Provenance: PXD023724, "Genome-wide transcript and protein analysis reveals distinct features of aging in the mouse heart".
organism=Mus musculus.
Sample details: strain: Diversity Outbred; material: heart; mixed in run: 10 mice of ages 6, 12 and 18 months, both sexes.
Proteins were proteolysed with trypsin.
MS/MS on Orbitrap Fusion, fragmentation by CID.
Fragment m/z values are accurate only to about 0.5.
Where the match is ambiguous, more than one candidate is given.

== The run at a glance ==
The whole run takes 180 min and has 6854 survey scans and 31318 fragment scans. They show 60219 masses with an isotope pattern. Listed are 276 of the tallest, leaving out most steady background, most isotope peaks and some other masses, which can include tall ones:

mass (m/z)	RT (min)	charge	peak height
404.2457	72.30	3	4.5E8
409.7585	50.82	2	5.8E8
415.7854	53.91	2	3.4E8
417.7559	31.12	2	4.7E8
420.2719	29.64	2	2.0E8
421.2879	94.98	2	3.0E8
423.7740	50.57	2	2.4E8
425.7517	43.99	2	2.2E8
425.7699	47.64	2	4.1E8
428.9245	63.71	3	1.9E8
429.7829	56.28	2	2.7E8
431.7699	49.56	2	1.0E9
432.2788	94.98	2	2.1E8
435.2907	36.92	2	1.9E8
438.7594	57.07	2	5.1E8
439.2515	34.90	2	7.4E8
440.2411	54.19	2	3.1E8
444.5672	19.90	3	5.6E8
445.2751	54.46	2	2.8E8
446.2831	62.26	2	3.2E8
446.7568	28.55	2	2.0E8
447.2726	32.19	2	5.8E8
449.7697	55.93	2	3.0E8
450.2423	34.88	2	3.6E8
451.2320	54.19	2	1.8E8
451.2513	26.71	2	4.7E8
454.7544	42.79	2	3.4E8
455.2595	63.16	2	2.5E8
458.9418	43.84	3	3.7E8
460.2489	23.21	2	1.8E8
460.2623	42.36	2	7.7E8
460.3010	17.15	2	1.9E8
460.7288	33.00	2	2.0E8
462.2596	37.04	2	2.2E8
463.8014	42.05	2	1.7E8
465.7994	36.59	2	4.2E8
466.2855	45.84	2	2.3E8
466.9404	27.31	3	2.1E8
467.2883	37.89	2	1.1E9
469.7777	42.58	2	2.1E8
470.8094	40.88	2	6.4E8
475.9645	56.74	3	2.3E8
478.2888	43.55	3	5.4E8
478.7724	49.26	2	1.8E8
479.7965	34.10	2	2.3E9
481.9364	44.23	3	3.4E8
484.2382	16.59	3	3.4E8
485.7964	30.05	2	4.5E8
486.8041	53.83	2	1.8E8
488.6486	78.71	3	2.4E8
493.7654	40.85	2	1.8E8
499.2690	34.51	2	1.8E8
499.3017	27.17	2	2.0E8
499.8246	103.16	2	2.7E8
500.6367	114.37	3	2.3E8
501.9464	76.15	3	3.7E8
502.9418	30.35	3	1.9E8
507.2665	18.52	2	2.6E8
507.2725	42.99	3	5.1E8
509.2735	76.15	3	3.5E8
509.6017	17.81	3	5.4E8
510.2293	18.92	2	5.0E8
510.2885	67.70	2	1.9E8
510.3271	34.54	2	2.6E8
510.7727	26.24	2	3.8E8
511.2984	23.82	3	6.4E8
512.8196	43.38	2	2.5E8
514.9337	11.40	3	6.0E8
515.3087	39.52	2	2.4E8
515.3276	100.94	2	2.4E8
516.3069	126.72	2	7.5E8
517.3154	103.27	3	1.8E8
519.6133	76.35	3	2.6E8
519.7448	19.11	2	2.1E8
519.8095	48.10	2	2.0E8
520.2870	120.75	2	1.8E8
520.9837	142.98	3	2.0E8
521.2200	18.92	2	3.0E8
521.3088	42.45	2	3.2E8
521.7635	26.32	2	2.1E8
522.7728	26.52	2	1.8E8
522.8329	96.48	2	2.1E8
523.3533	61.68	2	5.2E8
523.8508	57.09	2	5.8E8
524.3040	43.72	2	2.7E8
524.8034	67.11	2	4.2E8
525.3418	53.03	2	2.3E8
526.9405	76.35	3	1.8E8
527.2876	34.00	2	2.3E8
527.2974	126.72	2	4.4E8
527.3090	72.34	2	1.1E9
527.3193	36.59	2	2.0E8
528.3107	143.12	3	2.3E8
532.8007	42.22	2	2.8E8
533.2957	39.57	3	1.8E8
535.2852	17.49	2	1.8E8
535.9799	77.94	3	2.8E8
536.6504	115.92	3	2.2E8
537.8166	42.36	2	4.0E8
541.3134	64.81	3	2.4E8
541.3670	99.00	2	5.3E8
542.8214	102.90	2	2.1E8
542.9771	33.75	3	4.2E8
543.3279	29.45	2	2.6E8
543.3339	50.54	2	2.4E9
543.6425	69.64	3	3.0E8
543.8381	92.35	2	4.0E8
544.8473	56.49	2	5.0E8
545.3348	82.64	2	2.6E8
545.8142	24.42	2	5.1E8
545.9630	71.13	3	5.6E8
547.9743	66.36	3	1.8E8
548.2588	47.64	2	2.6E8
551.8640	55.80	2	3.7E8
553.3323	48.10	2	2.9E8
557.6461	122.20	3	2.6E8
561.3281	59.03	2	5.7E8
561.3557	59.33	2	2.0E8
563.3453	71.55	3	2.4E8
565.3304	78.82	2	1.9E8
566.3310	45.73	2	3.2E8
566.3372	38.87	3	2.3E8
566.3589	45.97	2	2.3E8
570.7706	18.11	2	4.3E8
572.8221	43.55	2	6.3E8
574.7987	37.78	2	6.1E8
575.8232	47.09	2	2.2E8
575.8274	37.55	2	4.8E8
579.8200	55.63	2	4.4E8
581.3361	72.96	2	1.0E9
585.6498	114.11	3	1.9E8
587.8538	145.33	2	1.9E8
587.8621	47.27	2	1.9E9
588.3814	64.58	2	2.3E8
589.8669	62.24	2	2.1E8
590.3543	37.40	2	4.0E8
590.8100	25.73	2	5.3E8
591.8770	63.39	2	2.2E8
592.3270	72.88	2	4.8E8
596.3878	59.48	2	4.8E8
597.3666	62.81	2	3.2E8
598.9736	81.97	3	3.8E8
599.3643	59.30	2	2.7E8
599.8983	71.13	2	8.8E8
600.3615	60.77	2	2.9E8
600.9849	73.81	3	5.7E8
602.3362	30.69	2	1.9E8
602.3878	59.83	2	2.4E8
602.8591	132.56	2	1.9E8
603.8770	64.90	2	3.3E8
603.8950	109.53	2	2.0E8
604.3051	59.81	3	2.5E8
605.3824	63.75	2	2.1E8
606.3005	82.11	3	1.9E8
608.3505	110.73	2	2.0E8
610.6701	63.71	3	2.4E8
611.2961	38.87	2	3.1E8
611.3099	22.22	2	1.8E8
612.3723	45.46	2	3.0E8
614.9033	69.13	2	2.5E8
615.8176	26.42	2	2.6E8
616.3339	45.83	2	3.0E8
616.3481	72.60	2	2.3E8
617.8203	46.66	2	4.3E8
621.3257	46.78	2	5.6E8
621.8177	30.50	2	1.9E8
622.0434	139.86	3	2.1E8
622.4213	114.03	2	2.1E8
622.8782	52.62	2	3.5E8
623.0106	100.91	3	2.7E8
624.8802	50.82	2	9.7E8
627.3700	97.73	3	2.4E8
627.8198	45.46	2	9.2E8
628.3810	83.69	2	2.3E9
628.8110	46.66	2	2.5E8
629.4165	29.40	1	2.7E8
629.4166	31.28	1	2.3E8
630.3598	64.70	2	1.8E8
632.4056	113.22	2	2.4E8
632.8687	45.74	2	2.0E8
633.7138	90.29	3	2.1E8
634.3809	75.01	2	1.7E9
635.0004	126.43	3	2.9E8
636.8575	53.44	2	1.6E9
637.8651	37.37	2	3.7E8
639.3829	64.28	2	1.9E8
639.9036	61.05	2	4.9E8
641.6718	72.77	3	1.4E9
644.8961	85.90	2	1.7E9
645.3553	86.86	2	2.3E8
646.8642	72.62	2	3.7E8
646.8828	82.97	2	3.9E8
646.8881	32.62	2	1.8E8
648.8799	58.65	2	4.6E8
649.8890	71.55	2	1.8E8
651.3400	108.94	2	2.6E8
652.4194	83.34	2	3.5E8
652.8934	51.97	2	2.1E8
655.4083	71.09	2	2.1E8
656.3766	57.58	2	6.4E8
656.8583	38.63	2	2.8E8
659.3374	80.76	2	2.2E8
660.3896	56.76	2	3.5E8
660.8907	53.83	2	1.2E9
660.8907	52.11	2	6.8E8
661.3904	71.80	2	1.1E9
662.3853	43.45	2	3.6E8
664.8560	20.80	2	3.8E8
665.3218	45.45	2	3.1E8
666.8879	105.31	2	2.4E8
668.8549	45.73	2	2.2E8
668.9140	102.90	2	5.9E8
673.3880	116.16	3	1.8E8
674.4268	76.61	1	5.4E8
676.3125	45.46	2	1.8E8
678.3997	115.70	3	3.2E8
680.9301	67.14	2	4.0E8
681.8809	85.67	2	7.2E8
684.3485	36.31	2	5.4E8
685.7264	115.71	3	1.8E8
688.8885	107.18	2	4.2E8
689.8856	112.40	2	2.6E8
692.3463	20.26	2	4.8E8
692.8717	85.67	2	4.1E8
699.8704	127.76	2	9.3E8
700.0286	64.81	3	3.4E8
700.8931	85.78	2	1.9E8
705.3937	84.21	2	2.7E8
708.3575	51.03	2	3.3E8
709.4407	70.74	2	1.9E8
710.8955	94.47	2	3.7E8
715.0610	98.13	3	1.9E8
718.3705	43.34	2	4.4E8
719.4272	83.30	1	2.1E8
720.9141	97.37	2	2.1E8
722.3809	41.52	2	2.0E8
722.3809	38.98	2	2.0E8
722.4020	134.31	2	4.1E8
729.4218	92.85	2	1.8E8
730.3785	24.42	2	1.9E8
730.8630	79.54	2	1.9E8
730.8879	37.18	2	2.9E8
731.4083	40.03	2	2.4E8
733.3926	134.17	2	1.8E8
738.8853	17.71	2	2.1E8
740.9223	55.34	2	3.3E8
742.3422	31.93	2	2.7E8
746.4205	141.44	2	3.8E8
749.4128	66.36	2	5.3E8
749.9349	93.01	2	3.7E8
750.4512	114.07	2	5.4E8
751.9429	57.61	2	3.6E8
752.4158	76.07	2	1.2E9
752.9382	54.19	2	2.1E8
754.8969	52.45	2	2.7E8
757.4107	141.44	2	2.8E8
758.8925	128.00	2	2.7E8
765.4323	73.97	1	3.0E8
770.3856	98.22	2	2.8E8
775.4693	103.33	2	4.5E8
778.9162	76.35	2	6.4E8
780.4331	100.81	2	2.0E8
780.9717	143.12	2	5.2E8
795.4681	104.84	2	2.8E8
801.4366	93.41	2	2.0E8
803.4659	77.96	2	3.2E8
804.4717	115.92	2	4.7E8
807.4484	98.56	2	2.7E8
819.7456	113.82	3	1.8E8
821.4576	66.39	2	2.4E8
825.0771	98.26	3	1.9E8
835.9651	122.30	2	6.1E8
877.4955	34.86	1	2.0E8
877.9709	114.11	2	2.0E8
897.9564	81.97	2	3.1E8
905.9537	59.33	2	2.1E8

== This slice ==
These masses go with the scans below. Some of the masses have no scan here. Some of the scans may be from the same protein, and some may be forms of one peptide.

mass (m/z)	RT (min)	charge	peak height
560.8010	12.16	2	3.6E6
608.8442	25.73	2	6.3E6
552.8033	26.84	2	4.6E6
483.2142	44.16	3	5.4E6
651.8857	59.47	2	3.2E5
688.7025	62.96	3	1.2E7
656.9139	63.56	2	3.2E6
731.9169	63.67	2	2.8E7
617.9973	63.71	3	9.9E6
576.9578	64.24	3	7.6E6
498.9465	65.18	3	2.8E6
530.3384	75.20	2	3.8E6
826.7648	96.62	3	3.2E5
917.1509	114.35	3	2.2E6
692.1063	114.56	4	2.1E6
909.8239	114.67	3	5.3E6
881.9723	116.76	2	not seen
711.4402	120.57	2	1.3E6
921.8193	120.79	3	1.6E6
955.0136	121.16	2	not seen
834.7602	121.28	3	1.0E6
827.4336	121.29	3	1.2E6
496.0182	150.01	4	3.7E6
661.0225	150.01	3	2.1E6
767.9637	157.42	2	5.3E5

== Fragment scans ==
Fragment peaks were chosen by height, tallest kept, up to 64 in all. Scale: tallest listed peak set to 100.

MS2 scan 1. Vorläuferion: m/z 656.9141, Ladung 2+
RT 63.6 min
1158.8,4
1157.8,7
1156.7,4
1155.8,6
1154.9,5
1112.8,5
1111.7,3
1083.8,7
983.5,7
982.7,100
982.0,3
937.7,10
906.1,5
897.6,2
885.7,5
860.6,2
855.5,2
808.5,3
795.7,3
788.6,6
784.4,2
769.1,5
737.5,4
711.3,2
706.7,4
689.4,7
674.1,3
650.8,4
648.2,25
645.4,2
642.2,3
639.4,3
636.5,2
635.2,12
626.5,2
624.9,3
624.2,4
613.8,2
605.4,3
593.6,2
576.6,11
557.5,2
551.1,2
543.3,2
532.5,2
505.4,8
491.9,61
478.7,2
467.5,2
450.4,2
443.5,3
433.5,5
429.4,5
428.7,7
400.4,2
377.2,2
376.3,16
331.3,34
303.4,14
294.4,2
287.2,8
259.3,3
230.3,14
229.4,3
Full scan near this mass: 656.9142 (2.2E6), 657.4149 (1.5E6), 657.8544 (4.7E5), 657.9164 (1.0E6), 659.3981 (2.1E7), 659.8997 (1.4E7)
Explained peaks: 376.3 (y1 +K[TMT6plex]) | 505.4 (y2 +E) | 576.6 (y3 +A) | 689.4 (y4 +L) | 788.6 (y5 +V) | 885.7 (y6 +P) | 443.5 (y6^2) | 982.7 (y7 +P) | 491.9 (y7^2) | 331.3 (b1 +[TMT6plex]-T) | 737.5 (b5) | 808.5 (b6 +A) | 937.7 (b7 +E) | 303.4 (a1) | 400.4 (a2) | 648.2 (precursor-H2O^2) | 377.2 (y1 isotope)
Ranked matches:
1. [TMT6plex]-TPPVLAEK[TMT6plex], probability 99%

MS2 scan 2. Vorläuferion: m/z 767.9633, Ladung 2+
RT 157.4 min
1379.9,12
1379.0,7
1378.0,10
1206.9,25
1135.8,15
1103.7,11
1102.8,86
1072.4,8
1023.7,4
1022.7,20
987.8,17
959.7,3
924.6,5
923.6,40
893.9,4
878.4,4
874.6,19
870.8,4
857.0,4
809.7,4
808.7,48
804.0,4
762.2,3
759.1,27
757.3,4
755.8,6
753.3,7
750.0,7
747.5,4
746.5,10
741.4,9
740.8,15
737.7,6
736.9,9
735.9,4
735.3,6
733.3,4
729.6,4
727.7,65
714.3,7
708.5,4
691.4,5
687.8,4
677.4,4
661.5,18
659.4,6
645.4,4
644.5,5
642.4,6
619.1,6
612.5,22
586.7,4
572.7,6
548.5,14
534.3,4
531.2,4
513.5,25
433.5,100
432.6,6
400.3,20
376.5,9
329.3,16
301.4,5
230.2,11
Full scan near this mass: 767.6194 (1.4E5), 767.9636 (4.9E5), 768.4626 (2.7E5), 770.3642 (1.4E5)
Explained peaks: 376.5 (y1 +K[TMT6plex]) | 433.5 (y2 +G) | 548.5 (y3 +D) | 661.5 (y4 +L) | 808.7 (y5 +F) | 923.6 (y6 +D) | 1022.7 (y7 +V) | 1135.8 (y8 +L) | 1206.9 (y9 +A) | 329.3 (b1 +[TMT6plex]-V) | 400.3 (b2 +A) | 513.5 (b3 +L) | 612.5 (b4 +V) | 727.7 (b5 +D) | 874.6 (b6 +F) | 987.8 (b7 +L) | 1102.8 (b8 +D) | 644.5 (y4-NH3) | 301.4 (a1) | 959.7 (a7) | 759.1 (precursor-H2O^2) | 809.7 (y5 isotope) | 924.6 (y6 isotope) | 1023.7 (y7 isotope) | 1103.7 (b8 isotope)
Ranked matches:
1. [TMT6plex]-VALVDFLDGK[TMT6plex], probability 99%

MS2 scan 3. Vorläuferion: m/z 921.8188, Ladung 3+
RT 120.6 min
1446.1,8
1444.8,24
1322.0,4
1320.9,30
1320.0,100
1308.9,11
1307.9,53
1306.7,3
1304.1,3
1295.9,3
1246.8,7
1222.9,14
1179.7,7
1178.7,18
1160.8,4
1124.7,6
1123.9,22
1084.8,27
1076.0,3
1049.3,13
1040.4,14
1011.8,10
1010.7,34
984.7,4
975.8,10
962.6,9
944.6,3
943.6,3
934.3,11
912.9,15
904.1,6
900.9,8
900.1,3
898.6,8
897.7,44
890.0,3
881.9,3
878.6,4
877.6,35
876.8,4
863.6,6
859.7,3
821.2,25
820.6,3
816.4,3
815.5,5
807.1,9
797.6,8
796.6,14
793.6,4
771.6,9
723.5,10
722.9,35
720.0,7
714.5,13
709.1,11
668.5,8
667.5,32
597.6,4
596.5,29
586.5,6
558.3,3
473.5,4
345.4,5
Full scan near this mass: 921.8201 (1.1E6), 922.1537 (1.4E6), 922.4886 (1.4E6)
Explained peaks: 596.5 (y5) | 667.5 (y6 +A) | 796.6 (y7 +E) | 897.7 (y8 +T) | 1010.7 (y9 +L) | 1123.9 (y10 +L) | 1222.9 (y11 +V) | 1320.0 (y12 +P) | 793.6 (y14^2 +EH) | 345.4 (b1 +[TMT6plex]-D) | 473.5 (b2 +Q) | 586.5 (b3 +L) | 714.5 (b4 +Q) | 815.5 (b5 +T) | 962.6 (b6 +F) | 1178.7 (b8 +SE) | 1307.9 (b9 +E) | 1444.8 (b10 +H) | 722.9 (b10^2) | 771.6 (b11^2 +P) | 821.2 (b12^2 +V) | 877.6 (b13^2 +L) | 934.3 (b14^2 +L) | 984.7 (b15^2 +T) | 1049.3 (b16^2 +E) | 1084.8 (b17^2 +A) | 1246.8 (b20^2 +PLN) | 944.6 (b6-H2O) | 1160.8 (b8-H2O) | 1040.4 (b16-H2O^2) | 597.6 (y5 isotope) | 668.5 (y6 isotope) | 816.4 (b5 isotope) | 898.6 (y8 isotope) | 1011.8 (y9 isotope) | 1124.7 (y10 isotope) | 1179.7 (b8 isotope) | 1308.9 (b9 isotope) | 1320.9 (y12 isotope)
Ranked matches:
1. [TMT6plex]-DQLQTFSEEHPVLLTEAPLNPR, probability 99%

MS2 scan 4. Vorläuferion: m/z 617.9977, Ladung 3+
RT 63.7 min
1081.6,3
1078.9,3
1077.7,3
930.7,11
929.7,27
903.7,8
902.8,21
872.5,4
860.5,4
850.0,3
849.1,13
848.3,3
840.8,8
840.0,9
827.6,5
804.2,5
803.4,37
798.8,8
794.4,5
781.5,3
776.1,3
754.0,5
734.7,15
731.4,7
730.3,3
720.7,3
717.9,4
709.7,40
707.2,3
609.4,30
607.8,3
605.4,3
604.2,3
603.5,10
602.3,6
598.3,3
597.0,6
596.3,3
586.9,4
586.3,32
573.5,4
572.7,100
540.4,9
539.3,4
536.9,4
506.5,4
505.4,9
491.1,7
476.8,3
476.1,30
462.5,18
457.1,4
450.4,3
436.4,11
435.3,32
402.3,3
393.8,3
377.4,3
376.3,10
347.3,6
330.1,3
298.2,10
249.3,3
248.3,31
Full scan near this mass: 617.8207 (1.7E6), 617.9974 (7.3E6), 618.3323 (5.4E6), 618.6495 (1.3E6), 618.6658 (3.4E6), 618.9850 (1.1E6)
Explained peaks: no ion series assigned
Ranked matches: none found

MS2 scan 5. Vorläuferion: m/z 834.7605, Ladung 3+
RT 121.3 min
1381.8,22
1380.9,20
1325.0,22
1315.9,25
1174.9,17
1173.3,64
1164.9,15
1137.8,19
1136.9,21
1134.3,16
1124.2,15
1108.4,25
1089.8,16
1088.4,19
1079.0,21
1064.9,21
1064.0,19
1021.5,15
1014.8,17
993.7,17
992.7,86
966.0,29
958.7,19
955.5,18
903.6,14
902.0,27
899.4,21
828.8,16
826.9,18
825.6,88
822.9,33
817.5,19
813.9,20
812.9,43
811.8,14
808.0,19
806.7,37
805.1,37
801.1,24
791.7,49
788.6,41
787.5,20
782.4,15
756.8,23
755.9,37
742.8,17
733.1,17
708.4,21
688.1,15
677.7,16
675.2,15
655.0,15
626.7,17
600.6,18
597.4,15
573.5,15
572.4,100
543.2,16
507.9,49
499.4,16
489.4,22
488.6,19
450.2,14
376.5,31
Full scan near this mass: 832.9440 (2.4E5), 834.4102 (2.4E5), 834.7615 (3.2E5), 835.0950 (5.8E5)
Explained peaks: 376.5 (y1 +K[TMT6plex]) | 489.4 (y2 +I) | 806.7 (y5 +TSE) | 992.7 (y7 +SV) | 1315.9 (y10 +SVD[Cation:Na]) | 801.1 (y12^2 +WV) | 966.0 (y15^2 +TDN) | 572.4 (b3 +[TMT6plex]-VQD) | 788.6 (b5 +TD) | 755.9 (b11^2) | 1064.0 (b17^2) | 573.5 (b3 isotope) | 993.7 (y7 isotope)
Ranked matches:
1. [TMT6plex]-VQDTDNWVSVDSVTSEIK[TMT6plex], carrying a sodium ion in place of a proton (+21.982 Da) at an undetermined site, probability 90%

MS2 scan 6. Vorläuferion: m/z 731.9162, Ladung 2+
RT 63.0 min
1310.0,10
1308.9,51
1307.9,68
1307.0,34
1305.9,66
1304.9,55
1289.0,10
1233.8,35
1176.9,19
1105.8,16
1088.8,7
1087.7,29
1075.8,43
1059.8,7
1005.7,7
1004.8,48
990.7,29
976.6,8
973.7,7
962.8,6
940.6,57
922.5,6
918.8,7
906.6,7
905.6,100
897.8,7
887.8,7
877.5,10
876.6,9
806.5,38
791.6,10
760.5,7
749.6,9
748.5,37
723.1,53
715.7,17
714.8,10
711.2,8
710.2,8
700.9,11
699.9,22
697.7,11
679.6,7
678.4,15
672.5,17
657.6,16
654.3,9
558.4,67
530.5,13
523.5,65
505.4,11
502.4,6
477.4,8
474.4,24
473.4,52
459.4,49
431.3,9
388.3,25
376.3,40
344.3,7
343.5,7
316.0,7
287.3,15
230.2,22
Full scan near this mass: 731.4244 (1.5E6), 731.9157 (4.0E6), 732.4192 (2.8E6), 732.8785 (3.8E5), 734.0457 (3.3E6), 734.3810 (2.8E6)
Explained peaks: 376.3 (y1 +K[TMT6plex]) | 473.4 (y2 +P) | 715.7 (y4 +Q[Deamidated]I) | 887.8 (y6 +GD) | 1105.8 (y8 +FA) | 505.4 (b3 +[TMT6plex]-AGF) | 748.5 (b6 +AGD) | 877.5 (b7 +Q[Deamidated]) | 990.7 (b8 +I) | 1087.7 (b9 +P) | 558.4 (b4-H2O) | 973.7 (b8-NH3) | 477.4 (a3) | 723.1 (precursor-H2O^2) | 749.6 (b6 isotope)
Ranked matches:
1. [TMT6plex]-AGFAGDQ[Deamidated]IPK[TMT6plex], probability 75%
2. something else, probability 25%

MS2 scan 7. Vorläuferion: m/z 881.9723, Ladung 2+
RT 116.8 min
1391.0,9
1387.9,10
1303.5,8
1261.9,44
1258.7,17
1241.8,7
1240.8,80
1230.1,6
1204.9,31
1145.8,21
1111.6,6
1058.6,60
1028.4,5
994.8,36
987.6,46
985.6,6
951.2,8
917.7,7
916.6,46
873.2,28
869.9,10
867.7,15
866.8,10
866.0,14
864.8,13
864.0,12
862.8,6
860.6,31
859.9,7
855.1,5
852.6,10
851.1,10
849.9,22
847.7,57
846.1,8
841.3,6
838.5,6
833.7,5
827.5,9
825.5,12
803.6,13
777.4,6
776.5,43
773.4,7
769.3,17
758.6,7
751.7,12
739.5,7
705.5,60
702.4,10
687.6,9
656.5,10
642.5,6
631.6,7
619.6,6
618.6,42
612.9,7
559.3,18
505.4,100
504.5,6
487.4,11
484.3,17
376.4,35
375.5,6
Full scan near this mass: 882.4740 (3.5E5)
Explained peaks: 376.4 (y1 +K[TMT6plex]) | 505.4 (y2 +E) | 618.6 (y3 +I) | 705.5 (y4 +S) | 776.5 (y5 +A) | 847.7 (y6 +A) | 994.8 (y7 +F) | 1204.9 (y9 +PL) | 1261.9 (y10 +G) | 631.6 (y10^2) | 1391.0 (y11 +E) | 739.5 (y12^2 +S) | 825.5 (y14^2 +AT) | 559.3 (b6) | 656.5 (b7 +P) | 916.6 (b9 +LF) | 987.6 (b10 +A) | 1058.6 (b11 +A) | 1145.8 (b12 +S) | 1258.7 (b13 +I) | 1387.9 (b14 +E) | 487.4 (y2-H2O) | 758.6 (y5-H2O) | 484.3 (b5-H2O) | 1240.8 (b13-H2O) | 873.2 (precursor-H2O^2) | 619.6 (y3 isotope) | 777.4 (y5 isotope) | 917.7 (b9 isotope) | 1241.8 (b13-H2O isotope)
Ranked matches:
1. [Acetyl]-AATSEGPLFAASIEK[TMT6plex], probability 99%

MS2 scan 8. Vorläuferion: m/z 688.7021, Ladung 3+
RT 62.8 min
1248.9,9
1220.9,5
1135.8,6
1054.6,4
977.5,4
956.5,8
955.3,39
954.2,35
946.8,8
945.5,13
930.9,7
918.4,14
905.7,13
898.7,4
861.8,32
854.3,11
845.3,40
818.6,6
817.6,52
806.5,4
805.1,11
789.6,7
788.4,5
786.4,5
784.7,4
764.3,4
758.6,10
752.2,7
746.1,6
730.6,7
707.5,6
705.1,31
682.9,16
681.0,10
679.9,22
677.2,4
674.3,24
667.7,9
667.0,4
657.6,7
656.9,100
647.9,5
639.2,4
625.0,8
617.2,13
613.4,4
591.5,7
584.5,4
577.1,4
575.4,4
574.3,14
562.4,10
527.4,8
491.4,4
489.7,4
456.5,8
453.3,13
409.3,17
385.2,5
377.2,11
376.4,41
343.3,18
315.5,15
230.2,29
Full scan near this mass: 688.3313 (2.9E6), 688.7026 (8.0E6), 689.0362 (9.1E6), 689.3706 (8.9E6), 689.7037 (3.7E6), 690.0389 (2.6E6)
Explained peaks: 376.4 (y1 +K[TMT6plex]) | 491.4 (y2 +D) | 562.4 (y3 +A) | 705.1 (y12^2) | 805.1 (y14^2 +AE) | 861.8 (y15^2 +I) | 343.3 (b1 +[TMT6plex]-I) | 456.5 (b2 +I) | 784.7 (b6) | 898.7 (b7 +N) | 752.2 (b13^2) | 845.3 (b15^2 +AD) | 682.9 (precursor-H2O^3) | 377.2 (y1 isotope)
Ranked matches:
1. [TMT6plex]-IIAEGANGPTTPEADK[TMT6plex], carrying a sodium ion in place of a proton (+21.982 Da) at an undetermined site, probability 90%

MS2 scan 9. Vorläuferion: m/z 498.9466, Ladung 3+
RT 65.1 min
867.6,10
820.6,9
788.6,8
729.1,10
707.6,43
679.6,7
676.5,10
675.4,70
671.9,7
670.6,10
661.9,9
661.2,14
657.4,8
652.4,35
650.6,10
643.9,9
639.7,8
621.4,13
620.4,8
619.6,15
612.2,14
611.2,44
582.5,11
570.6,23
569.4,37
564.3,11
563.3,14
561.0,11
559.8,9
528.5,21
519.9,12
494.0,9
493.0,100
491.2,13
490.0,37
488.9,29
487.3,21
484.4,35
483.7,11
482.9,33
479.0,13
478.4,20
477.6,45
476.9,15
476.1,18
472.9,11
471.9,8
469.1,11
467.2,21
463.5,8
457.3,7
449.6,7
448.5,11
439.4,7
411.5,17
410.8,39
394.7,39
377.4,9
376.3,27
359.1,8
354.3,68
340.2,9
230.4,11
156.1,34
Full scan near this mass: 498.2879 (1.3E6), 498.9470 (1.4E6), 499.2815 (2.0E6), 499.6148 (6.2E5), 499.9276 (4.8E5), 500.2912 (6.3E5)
Explained peaks: 156.1 (y1 +H) | 457.3 (y4 +VTT) | 528.5 (y5 +A) | 675.4 (y6 +M[Oxidation]) | 788.6 (y7 +I) | 394.7 (y7^2) | 463.5 (y8^2 +H) | 707.6 (b4) | 354.3 (b4^2) | 820.6 (b5 +I) | 410.8 (b5^2) | 484.4 (b6^2 +M[Oxidation]) | 519.9 (b7^2 +A) | 569.4 (b8^2 +V) | 670.6 (b10^2 +TT) | 340.2 (y3-H2O) | 611.2 (b9-H2O^2) | 679.6 (a4) | 493.0 (precursor-H2O^3) | 676.5 (y6 isotope)
Ranked matches:
1. [TMT6plex]-ILNHIM[Oxidation]AVTTH, probability 99%

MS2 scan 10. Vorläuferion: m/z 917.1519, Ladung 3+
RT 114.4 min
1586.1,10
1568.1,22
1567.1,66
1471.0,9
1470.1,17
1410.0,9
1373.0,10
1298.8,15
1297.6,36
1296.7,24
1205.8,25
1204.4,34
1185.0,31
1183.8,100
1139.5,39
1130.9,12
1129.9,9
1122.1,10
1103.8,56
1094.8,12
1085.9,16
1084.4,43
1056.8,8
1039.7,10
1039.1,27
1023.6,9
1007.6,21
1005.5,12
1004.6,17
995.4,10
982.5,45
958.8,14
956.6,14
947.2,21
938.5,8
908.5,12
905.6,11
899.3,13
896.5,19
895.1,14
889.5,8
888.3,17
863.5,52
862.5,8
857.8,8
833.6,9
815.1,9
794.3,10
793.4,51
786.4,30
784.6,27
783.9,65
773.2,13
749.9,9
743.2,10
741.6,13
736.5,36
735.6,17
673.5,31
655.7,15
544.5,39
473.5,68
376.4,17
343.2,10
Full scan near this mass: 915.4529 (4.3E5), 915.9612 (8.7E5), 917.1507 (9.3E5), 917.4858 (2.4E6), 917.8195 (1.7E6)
Explained peaks: no ion series assigned
Ranked matches: unassigned

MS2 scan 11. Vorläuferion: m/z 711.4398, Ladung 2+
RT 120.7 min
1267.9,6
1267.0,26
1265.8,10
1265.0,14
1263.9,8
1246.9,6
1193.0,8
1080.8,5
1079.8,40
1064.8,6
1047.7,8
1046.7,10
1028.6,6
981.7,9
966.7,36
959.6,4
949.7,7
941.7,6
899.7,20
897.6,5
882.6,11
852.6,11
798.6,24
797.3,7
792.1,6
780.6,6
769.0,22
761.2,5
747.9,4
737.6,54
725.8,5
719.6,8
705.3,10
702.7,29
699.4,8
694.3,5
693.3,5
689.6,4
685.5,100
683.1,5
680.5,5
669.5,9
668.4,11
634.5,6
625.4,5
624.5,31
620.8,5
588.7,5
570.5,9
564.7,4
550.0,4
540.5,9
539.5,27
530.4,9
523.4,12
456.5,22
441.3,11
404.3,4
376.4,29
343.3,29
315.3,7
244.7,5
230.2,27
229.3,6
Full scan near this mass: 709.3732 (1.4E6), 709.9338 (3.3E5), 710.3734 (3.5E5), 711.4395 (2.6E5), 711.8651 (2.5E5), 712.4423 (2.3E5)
Explained peaks: 376.4 (y1 +K[TMT6plex]) | 523.4 (y2 +F) | 624.5 (y3 +T) | 737.6 (y4 +I) | 852.6 (y5 +D) | 966.7 (y6 +N) | 1079.8 (y7 +I) | 343.3 (b1 +[TMT6plex]-L) | 456.5 (b2 +I) | 570.5 (b3 +N) | 685.5 (b4 +D) | 798.6 (b5 +I) | 899.7 (b6 +T) | 1046.7 (b7 +F) | 719.6 (y4-H2O) | 949.7 (y6-NH3) | 668.4 (b4-NH3) | 780.6 (b5-H2O) | 882.6 (b6-NH3) | 1028.6 (b7-H2O) | 315.3 (a1) | 702.7 (precursor-H2O^2) | 625.4 (y3 isotope) | 1047.7 (b7 isotope) | 1080.8 (y7 isotope)
Ranked matches:
1. [TMT6plex]-LINDITFK[TMT6plex], probability 99%

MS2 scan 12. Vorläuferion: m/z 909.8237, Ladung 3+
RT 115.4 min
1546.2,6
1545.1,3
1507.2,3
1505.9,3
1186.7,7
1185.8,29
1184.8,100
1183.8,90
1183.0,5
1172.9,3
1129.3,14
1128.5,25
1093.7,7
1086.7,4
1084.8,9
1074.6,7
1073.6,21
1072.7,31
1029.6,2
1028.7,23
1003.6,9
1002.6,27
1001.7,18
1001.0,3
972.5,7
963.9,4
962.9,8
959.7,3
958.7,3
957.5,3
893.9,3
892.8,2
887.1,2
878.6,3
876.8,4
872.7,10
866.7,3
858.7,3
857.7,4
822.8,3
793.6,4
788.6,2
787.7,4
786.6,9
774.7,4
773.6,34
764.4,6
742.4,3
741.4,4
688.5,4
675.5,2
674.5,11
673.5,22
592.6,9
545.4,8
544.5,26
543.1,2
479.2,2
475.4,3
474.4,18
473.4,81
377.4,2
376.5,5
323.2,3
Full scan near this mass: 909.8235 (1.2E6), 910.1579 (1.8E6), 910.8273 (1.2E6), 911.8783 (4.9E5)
Explained peaks: 473.4 (y2 +PK[TMT6plex]) | 544.5 (y3 +A) | 673.5 (y4 +E) | 786.6 (y5 +I) | 857.7 (y6 +A) | 958.7 (y7 +T) | 793.6 (b5) | 1084.8 (b7 +YQ) | 1183.8 (b8 +V) | 592.6 (b8^2) | 1505.9 (b12) | 1128.5 (b19^2) | 474.4 (y2 isotope) | 545.4 (y3 isotope) | 674.5 (y4 isotope) | 787.7 (y5 isotope) | 858.7 (y6 isotope)
Ranked matches:
1. [TMT6plex]-LYTEGYQVPPGATYTAIEAPK[TMT6plex], probability 99%

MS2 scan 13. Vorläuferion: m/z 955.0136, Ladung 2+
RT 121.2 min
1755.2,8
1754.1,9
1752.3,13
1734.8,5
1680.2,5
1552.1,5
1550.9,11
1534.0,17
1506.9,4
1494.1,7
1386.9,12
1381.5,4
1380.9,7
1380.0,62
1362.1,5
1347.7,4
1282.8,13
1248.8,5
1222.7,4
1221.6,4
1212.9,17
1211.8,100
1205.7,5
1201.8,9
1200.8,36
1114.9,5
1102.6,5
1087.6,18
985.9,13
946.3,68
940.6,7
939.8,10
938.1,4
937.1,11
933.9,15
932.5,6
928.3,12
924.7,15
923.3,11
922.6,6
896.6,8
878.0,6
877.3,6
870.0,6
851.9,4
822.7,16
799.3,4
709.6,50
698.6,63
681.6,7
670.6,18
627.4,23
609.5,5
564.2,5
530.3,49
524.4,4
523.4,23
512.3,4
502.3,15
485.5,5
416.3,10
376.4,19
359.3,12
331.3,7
Explained peaks: 376.4 (y1 +K[TMT6plex]) | 523.4 (y2 +F) | 709.6 (y3 +W) | 822.7 (y4 +I) | 985.9 (y5 +Y) | 1114.9 (y6 +E) | 1211.8 (y7 +P) | 1282.8 (y8 +A) | 1380.0 (y9 +P) | 1494.1 (y10 +N) | 1550.9 (y11 +G) | 359.3 (b1 +[TMT6plex]-E) | 416.3 (b2 +G) | 530.3 (b3 +N) | 627.4 (b4 +P) | 698.6 (b5 +A) | 924.7 (b7 +PE) | 1087.6 (b8 +Y) | 1200.8 (b9 +I) | 1386.9 (b10 +W) | 1534.0 (b11 +F) | 512.3 (b3-H2O) | 609.5 (b4-H2O) | 681.6 (b5-NH3) | 331.3 (a1) | 502.3 (a3) | 670.6 (a5) | 896.6 (a7) | 946.3 (precursor-H2O^2) | 524.4 (y2 isotope) | 1201.8 (b9 isotope) | 1212.9 (y7 isotope) | 1380.9 (y9 isotope) | 1552.1 (y11 isotope)
Ranked matches:
1. [TMT6plex]-EGNPAPEYIWFK[TMT6plex], probability 99%

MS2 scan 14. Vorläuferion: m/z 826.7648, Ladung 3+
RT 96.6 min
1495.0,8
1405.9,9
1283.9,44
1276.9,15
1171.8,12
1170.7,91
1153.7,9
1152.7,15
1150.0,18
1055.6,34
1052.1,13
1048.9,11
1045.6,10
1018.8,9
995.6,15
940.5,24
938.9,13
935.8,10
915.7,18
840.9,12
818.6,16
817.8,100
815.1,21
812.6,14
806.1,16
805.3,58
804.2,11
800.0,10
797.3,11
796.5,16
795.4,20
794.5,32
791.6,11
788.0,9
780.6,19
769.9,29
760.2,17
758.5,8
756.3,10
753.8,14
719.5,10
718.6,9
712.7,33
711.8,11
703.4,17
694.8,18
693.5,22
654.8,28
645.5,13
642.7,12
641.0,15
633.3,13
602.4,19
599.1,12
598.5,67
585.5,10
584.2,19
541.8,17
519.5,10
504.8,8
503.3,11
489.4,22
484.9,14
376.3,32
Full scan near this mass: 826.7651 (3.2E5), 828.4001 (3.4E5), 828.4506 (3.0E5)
Explained peaks: 376.3 (y1 +K[TMT6plex]) | 693.5 (y4 +GFI) | 780.6 (y5 +S) | 940.5 (y6 +C[Carbamidomethyl]) | 1055.6 (y7 +D) | 1170.7 (y8 +N[Deamidated]) | 1283.9 (y9 +I) | 642.7 (y9^2) | 756.3 (y11^2 +NI) | 938.9 (y14^2 +THQ) | 602.4 (b4) | 703.4 (b5 +T) | 484.9 (b7^2 +HQ) | 541.8 (b8^2 +N) | 598.5 (b9^2 +I) | 654.8 (b10^2 +I) | 712.7 (b11^2 +N[Deamidated]) | 769.9 (b12^2 +D) | 489.4 (b3 or y2) | 995.6 (y15^2 or b16^2) | 1052.1 (b17^2 or y16-H2O^2) | 1171.8 (y8 isotope)
Ranked matches:
1. [TMT6plex]-GAMITHQNIIN[Deamidated]DC[Carbamidomethyl]SGFIK[TMT6plex], probability 98%

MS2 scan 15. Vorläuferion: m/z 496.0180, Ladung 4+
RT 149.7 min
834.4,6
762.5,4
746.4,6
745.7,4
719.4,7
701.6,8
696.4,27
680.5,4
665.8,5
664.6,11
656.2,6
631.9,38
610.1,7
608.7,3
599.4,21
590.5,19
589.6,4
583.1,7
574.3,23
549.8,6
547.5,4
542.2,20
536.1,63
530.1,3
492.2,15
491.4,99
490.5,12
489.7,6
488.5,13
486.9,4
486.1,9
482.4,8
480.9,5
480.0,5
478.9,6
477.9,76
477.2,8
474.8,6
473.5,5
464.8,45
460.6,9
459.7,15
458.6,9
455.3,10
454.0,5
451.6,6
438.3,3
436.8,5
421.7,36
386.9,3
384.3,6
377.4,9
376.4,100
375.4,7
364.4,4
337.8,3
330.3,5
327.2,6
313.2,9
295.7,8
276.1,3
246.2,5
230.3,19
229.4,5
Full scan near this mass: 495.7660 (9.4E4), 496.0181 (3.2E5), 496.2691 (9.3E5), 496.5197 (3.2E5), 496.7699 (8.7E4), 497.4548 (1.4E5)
Explained peaks: 376.4 (y1 +K[TMT6plex]) | 491.4 (y2 +D) | 590.5 (y3 +V) | 599.4 (y8^2) | 574.3 (b3 +[TMT6plex]-TEN) | 631.9 (b9^2) | 696.4 (b10^2 +E) | 377.4 (y1 isotope)
Ranked matches:
1. [TMT6plex]-TENPLVLIDEVDK[TMT6plex] + a calcium ion in place of two protons (+37.947 Da) (site open), probability 90%

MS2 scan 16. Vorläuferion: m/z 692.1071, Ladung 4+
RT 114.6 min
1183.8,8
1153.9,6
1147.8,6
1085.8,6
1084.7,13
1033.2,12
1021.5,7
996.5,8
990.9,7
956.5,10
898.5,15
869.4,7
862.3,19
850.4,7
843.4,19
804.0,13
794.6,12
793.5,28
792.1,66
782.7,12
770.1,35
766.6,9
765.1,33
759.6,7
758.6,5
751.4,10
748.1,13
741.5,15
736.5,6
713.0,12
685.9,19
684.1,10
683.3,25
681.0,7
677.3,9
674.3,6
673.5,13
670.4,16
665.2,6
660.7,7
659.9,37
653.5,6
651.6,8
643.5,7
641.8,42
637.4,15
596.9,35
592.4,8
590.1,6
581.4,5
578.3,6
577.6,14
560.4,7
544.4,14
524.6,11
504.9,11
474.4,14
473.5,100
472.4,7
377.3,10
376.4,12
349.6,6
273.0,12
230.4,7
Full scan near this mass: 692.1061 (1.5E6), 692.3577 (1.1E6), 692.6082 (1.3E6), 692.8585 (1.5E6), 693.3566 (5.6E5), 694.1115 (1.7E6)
Explained peaks: 376.4 (y1 +K[TMT6plex]) | 473.5 (y2 +P) | 544.4 (y3 +A) | 273.0 (y3^2) | 996.5 (y7) | 792.1 (y13^2) | 736.5 (b4) | 793.5 (b5 +G) | 956.5 (b6 +Y) | 1084.7 (b7 +Q) | 1183.8 (b8 +V) | 592.4 (b8^2) | 804.0 (b13^2) | 685.9 (y11-H2O^2) | 474.4 (y2 isotope) | 794.6 (b5 isotope) | 1085.8 (b7 isotope)
Ranked matches:
1. [TMT6plex]-LYTEGYQVPPGATYTAIEAPK[TMT6plex] and a calcium ion in place of two protons (+37.947 Da), position not fixed by the fragments, probability 40%
2. something else, probability 60%

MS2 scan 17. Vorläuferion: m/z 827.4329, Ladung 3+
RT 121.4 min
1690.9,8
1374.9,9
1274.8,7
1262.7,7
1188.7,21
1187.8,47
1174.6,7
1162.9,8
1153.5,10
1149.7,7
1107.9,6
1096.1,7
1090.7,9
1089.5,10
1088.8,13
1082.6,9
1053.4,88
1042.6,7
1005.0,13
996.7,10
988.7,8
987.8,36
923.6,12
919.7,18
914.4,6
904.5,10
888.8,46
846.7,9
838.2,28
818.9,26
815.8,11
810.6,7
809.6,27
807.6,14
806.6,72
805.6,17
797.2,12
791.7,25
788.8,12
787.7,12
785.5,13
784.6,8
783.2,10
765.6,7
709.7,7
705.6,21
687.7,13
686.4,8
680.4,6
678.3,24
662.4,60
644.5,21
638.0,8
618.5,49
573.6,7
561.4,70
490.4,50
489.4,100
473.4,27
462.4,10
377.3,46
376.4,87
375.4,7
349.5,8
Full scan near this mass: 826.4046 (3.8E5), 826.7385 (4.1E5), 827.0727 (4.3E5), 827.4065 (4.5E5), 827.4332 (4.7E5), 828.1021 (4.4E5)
Relative to scan 5, the neutral mass is about 21.98 Da lighter. Shared peaks include that scan's y1, y2 and y5. Shifted by that mass, divided by the ion's charge: that scan's b17^2 to 1053.4.
Explained peaks: 376.4 (y1 +K[TMT6plex]) | 489.4 (y2 +I) | 618.5 (y3 +E) | 705.6 (y4 +S) | 806.6 (y5 +T) | 1107.9 (y8 +DSV) | 904.5 (y14^2) | 1187.8 (b8) | 1274.8 (b9 +S) | 638.0 (b9^2) | 687.7 (b10^2 +V) | 888.8 (b14^2) | 996.7 (b16^2 +SE) | 1053.4 (b17^2 +I) | 678.3 (b10-H2O^2) | 987.8 (b16-H2O^2) | 838.2 (b13^2 or y13-H2O^2) | 807.6 (y5 isotope) | 1188.7 (b8 isotope)
Ranked matches:
1. [TMT6plex]-VQDTDNWVSVDSVTSEIK[TMT6plex], probability 99%

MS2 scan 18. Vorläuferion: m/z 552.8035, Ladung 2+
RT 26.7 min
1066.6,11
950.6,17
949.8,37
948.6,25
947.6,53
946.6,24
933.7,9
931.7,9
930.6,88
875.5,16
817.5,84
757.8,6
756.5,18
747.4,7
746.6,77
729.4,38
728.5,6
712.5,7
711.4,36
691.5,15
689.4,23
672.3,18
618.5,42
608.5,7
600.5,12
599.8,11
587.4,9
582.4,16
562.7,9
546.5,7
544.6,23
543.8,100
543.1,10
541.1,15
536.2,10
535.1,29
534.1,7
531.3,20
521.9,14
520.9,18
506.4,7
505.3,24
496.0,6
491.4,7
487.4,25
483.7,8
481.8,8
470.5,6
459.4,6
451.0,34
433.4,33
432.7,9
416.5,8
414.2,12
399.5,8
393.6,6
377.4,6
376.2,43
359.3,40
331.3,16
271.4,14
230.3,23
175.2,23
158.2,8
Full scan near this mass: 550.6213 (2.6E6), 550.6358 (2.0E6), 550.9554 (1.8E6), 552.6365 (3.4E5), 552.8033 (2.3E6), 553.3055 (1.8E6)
Explained peaks: 175.2 (y1 +R) | 416.5 (y4 +GAL) | 618.5 (y6 +MA) | 746.6 (y7 +Q) | 689.4 (b4) | 817.5 (b6 +GA) | 930.6 (b7 +L) | 158.2 (y1-NH3) | 271.4 (y2-NH3) | 331.3 (a1) | 459.4 (a2) | 359.3 (y3 or b1) | 487.4 (b2 or y5) | 600.5 (b3-H2O or y6-H2O) | 543.8 (precursor-H2O^2) | 747.4 (y7 isotope) | 931.7 (b7 isotope)
Ranked matches:
1. [TMT6plex]-EQMAGALR, probability 95%

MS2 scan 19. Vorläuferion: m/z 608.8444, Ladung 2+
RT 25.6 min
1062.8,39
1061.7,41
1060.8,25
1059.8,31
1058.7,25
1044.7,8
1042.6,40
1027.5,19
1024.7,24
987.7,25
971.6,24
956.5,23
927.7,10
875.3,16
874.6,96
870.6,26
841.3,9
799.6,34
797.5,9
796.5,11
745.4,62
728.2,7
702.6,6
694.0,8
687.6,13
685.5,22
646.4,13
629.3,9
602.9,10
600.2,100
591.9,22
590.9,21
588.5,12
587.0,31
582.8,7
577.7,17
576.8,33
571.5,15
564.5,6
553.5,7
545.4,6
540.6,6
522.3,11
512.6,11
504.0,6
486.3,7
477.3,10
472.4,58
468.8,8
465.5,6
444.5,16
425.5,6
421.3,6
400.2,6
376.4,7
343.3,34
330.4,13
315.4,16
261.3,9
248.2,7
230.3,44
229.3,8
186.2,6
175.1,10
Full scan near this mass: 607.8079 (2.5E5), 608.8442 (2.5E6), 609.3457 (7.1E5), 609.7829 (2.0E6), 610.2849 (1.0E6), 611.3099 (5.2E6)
Explained peaks: 175.1 (y1 +R) | 646.4 (y6) | 745.4 (y7 +V) | 874.6 (y8 +E) | 343.3 (b1 +[TMT6plex]-I) | 472.4 (b2 +E) | 571.5 (b3 +V) | 685.5 (b4 +N) | 799.6 (b5 +N) | 870.6 (b6 +A) | 971.6 (b7 +T) | 1042.6 (b8 +A) | 229.3 (y2-NH3) | 400.2 (y4-H2O) | 629.3 (y6-NH3) | 553.5 (b3-H2O) | 1024.7 (b8-H2O) | 315.4 (a1) | 444.5 (a2) | 600.2 (precursor-H2O^2)
Ranked matches:
1. [TMT6plex]-IEVNNATAR, probability 99%

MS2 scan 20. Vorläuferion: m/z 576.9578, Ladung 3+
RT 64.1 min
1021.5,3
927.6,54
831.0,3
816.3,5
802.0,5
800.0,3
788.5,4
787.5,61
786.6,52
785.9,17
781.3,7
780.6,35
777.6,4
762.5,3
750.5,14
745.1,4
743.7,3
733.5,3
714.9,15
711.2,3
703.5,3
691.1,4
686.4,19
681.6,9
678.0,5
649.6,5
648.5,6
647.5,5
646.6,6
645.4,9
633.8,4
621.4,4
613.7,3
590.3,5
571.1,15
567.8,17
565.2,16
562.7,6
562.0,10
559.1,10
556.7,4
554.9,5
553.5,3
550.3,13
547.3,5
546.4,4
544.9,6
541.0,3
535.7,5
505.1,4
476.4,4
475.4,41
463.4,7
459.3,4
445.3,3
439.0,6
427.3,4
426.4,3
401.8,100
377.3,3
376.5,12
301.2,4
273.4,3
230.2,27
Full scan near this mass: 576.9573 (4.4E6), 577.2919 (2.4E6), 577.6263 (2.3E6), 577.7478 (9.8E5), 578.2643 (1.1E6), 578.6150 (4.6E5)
Explained peaks: no ion series assigned
Ranked matches: unknown

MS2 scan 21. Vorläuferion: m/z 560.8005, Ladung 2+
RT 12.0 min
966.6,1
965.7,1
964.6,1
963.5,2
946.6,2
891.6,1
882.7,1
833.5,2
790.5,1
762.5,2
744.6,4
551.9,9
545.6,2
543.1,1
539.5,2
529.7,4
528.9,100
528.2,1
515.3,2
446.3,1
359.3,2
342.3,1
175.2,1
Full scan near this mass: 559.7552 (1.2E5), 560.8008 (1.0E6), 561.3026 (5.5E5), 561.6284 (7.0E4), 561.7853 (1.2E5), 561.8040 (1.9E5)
Relative to scan 18, the neutral mass is about 15.99 Da heavier. Shared peaks include scan 18's y1. Moved by the same mass: scan 18's b6 to 833.5, b7 to 946.6.
Explained peaks: 175.2 (y1 +R) | 833.5 (b6) | 946.6 (b7 +L) | 551.9 (precursor-H2O^2)
Ranked matches:
1. [TMT6plex]-EQM[Oxidation]AGALR, probability 85%
2. something else, probability 15%

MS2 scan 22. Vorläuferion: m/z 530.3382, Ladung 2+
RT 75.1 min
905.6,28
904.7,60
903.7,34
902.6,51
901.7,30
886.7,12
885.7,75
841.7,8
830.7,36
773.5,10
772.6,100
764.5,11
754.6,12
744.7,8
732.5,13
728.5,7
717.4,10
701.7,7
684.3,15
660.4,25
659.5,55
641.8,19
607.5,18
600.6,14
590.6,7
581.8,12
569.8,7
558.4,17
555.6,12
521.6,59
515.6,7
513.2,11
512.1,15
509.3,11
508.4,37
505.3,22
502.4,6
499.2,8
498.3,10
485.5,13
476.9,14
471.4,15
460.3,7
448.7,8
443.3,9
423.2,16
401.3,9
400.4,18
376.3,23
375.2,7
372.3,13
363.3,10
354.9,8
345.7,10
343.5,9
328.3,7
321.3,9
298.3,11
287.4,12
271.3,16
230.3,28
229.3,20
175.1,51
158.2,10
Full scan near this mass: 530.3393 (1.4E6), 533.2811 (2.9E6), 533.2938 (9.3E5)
Explained peaks: 175.1 (y1 +R) | 502.4 (y4 +TLL) | 660.4 (y6 +AS) | 400.4 (b2 +[TMT6plex]-GL) | 471.4 (b3 +A) | 558.4 (b4 +S) | 659.5 (b5 +T) | 772.6 (b6 +L) | 885.7 (b7 +L) | 754.6 (b6-H2O) | 372.3 (a2) | 443.3 (a3) | 521.6 (precursor-H2O^2) | 886.7 (b7 isotope)
Ranked matches:
1. [TMT6plex]-GLASTLLR, probability 99%

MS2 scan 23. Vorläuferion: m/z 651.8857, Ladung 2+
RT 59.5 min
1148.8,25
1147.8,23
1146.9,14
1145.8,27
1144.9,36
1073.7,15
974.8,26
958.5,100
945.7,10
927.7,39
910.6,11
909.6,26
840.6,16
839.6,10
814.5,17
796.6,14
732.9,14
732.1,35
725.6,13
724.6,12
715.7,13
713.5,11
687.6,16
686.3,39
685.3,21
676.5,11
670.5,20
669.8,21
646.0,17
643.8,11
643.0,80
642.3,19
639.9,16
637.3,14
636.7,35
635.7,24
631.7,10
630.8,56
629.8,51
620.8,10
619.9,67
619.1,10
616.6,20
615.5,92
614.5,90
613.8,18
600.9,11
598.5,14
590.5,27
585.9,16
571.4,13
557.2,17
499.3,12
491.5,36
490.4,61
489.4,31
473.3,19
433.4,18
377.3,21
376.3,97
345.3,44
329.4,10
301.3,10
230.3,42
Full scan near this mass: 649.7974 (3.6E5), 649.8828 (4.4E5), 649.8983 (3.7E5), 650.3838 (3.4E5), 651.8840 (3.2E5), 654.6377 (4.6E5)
Explained peaks: no ion series assigned
Ranked matches: not identified

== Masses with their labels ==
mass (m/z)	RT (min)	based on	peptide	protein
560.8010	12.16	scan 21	[TMT6plex]-EQM[Oxidation]AGALR	Kank2
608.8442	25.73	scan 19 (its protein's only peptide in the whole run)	[TMT6plex]-IEVNNATAR	Rbfox1 (or a close relative) (rests on one peptide)
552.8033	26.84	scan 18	[TMT6plex]-EQMAGALR	Kank2
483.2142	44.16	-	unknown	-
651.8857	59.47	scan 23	unknown	-
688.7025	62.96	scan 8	[TMT6plex]-IIAEGANGPTTPEADK[TMT6plex] with a sodium ion in place of a proton (+21.982 Da); the site is not settled	Glud1
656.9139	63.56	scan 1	[TMT6plex]-TPPVLAEK[TMT6plex]	Speg
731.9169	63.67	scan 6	[TMT6plex]-AGFAGDQ[Deamidated]IPK[TMT6plex] (uncertain)	Actr1a (or a close relative), if the peptide is right
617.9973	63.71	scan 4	unknown	-
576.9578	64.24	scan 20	unknown	-
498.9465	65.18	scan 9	[TMT6plex]-ILNHIM[Oxidation]AVTTH	Ndufs2
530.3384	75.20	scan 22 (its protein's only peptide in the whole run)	[TMT6plex]-GLASTLLR	Slc25a29 (rests on one peptide)
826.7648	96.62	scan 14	[TMT6plex]-GAMITHQNIIN[Deamidated]DC[Carbamidomethyl]SGFIK[TMT6plex]	Acsl1
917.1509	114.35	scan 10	unknown	-
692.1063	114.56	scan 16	[TMT6plex]-LYTEGYQVPPGATYTAIEAPK[TMT6plex] with a calcium ion in place of two protons (+37.947 Da) (unlocalised) (only a guess)	Ndufs2, if the peptide is right
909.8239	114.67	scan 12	[TMT6plex]-LYTEGYQVPPGATYTAIEAPK[TMT6plex]	Ndufs2
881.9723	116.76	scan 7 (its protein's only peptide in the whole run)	[Acetyl]-AATSEGPLFAASIEK[TMT6plex]	Zc3hc1 (rests on one peptide)
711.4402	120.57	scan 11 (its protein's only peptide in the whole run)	[TMT6plex]-LINDITFK[TMT6plex]	Apob (rests on one peptide)
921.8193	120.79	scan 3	[TMT6plex]-DQLQTFSEEHPVLLTEAPLNPR	Actr1a
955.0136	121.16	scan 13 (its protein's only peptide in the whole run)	[TMT6plex]-EGNPAPEYIWFK[TMT6plex]	Jam2 (rests on one peptide)
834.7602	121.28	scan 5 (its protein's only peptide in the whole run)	[TMT6plex]-VQDTDNWVSVDSVTSEIK[TMT6plex] and a sodium ion in place of a proton (+21.982 Da), position not fixed by the fragments	Dsg2 (rests on one peptide)
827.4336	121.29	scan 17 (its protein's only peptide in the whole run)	[TMT6plex]-VQDTDNWVSVDSVTSEIK[TMT6plex]	Dsg2 (rests on one peptide)
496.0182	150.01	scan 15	[TMT6plex]-TENPLVLIDEVDK[TMT6plex] with a calcium ion in place of two protons (+37.947 Da); the site is not settled	Lonp1
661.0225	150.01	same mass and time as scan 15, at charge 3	[TMT6plex]-TENPLVLIDEVDK[TMT6plex] + a calcium ion in place of two protons (+37.947 Da) (site open)	Lonp1
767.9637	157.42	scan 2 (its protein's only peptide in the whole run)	[TMT6plex]-VALVDFLDGK[TMT6plex]	Skic3 (rests on one peptide)

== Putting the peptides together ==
- Scans 9 and 12: 2 peptides of NADH dehydrogenase [ubiquinone] iron-sulfur protein 2, mitochondrial (Ndufs2, Q91WD5). These scans cover residues 180-190 and 384-404 of its 463 residues. Scan 16 may belong here too.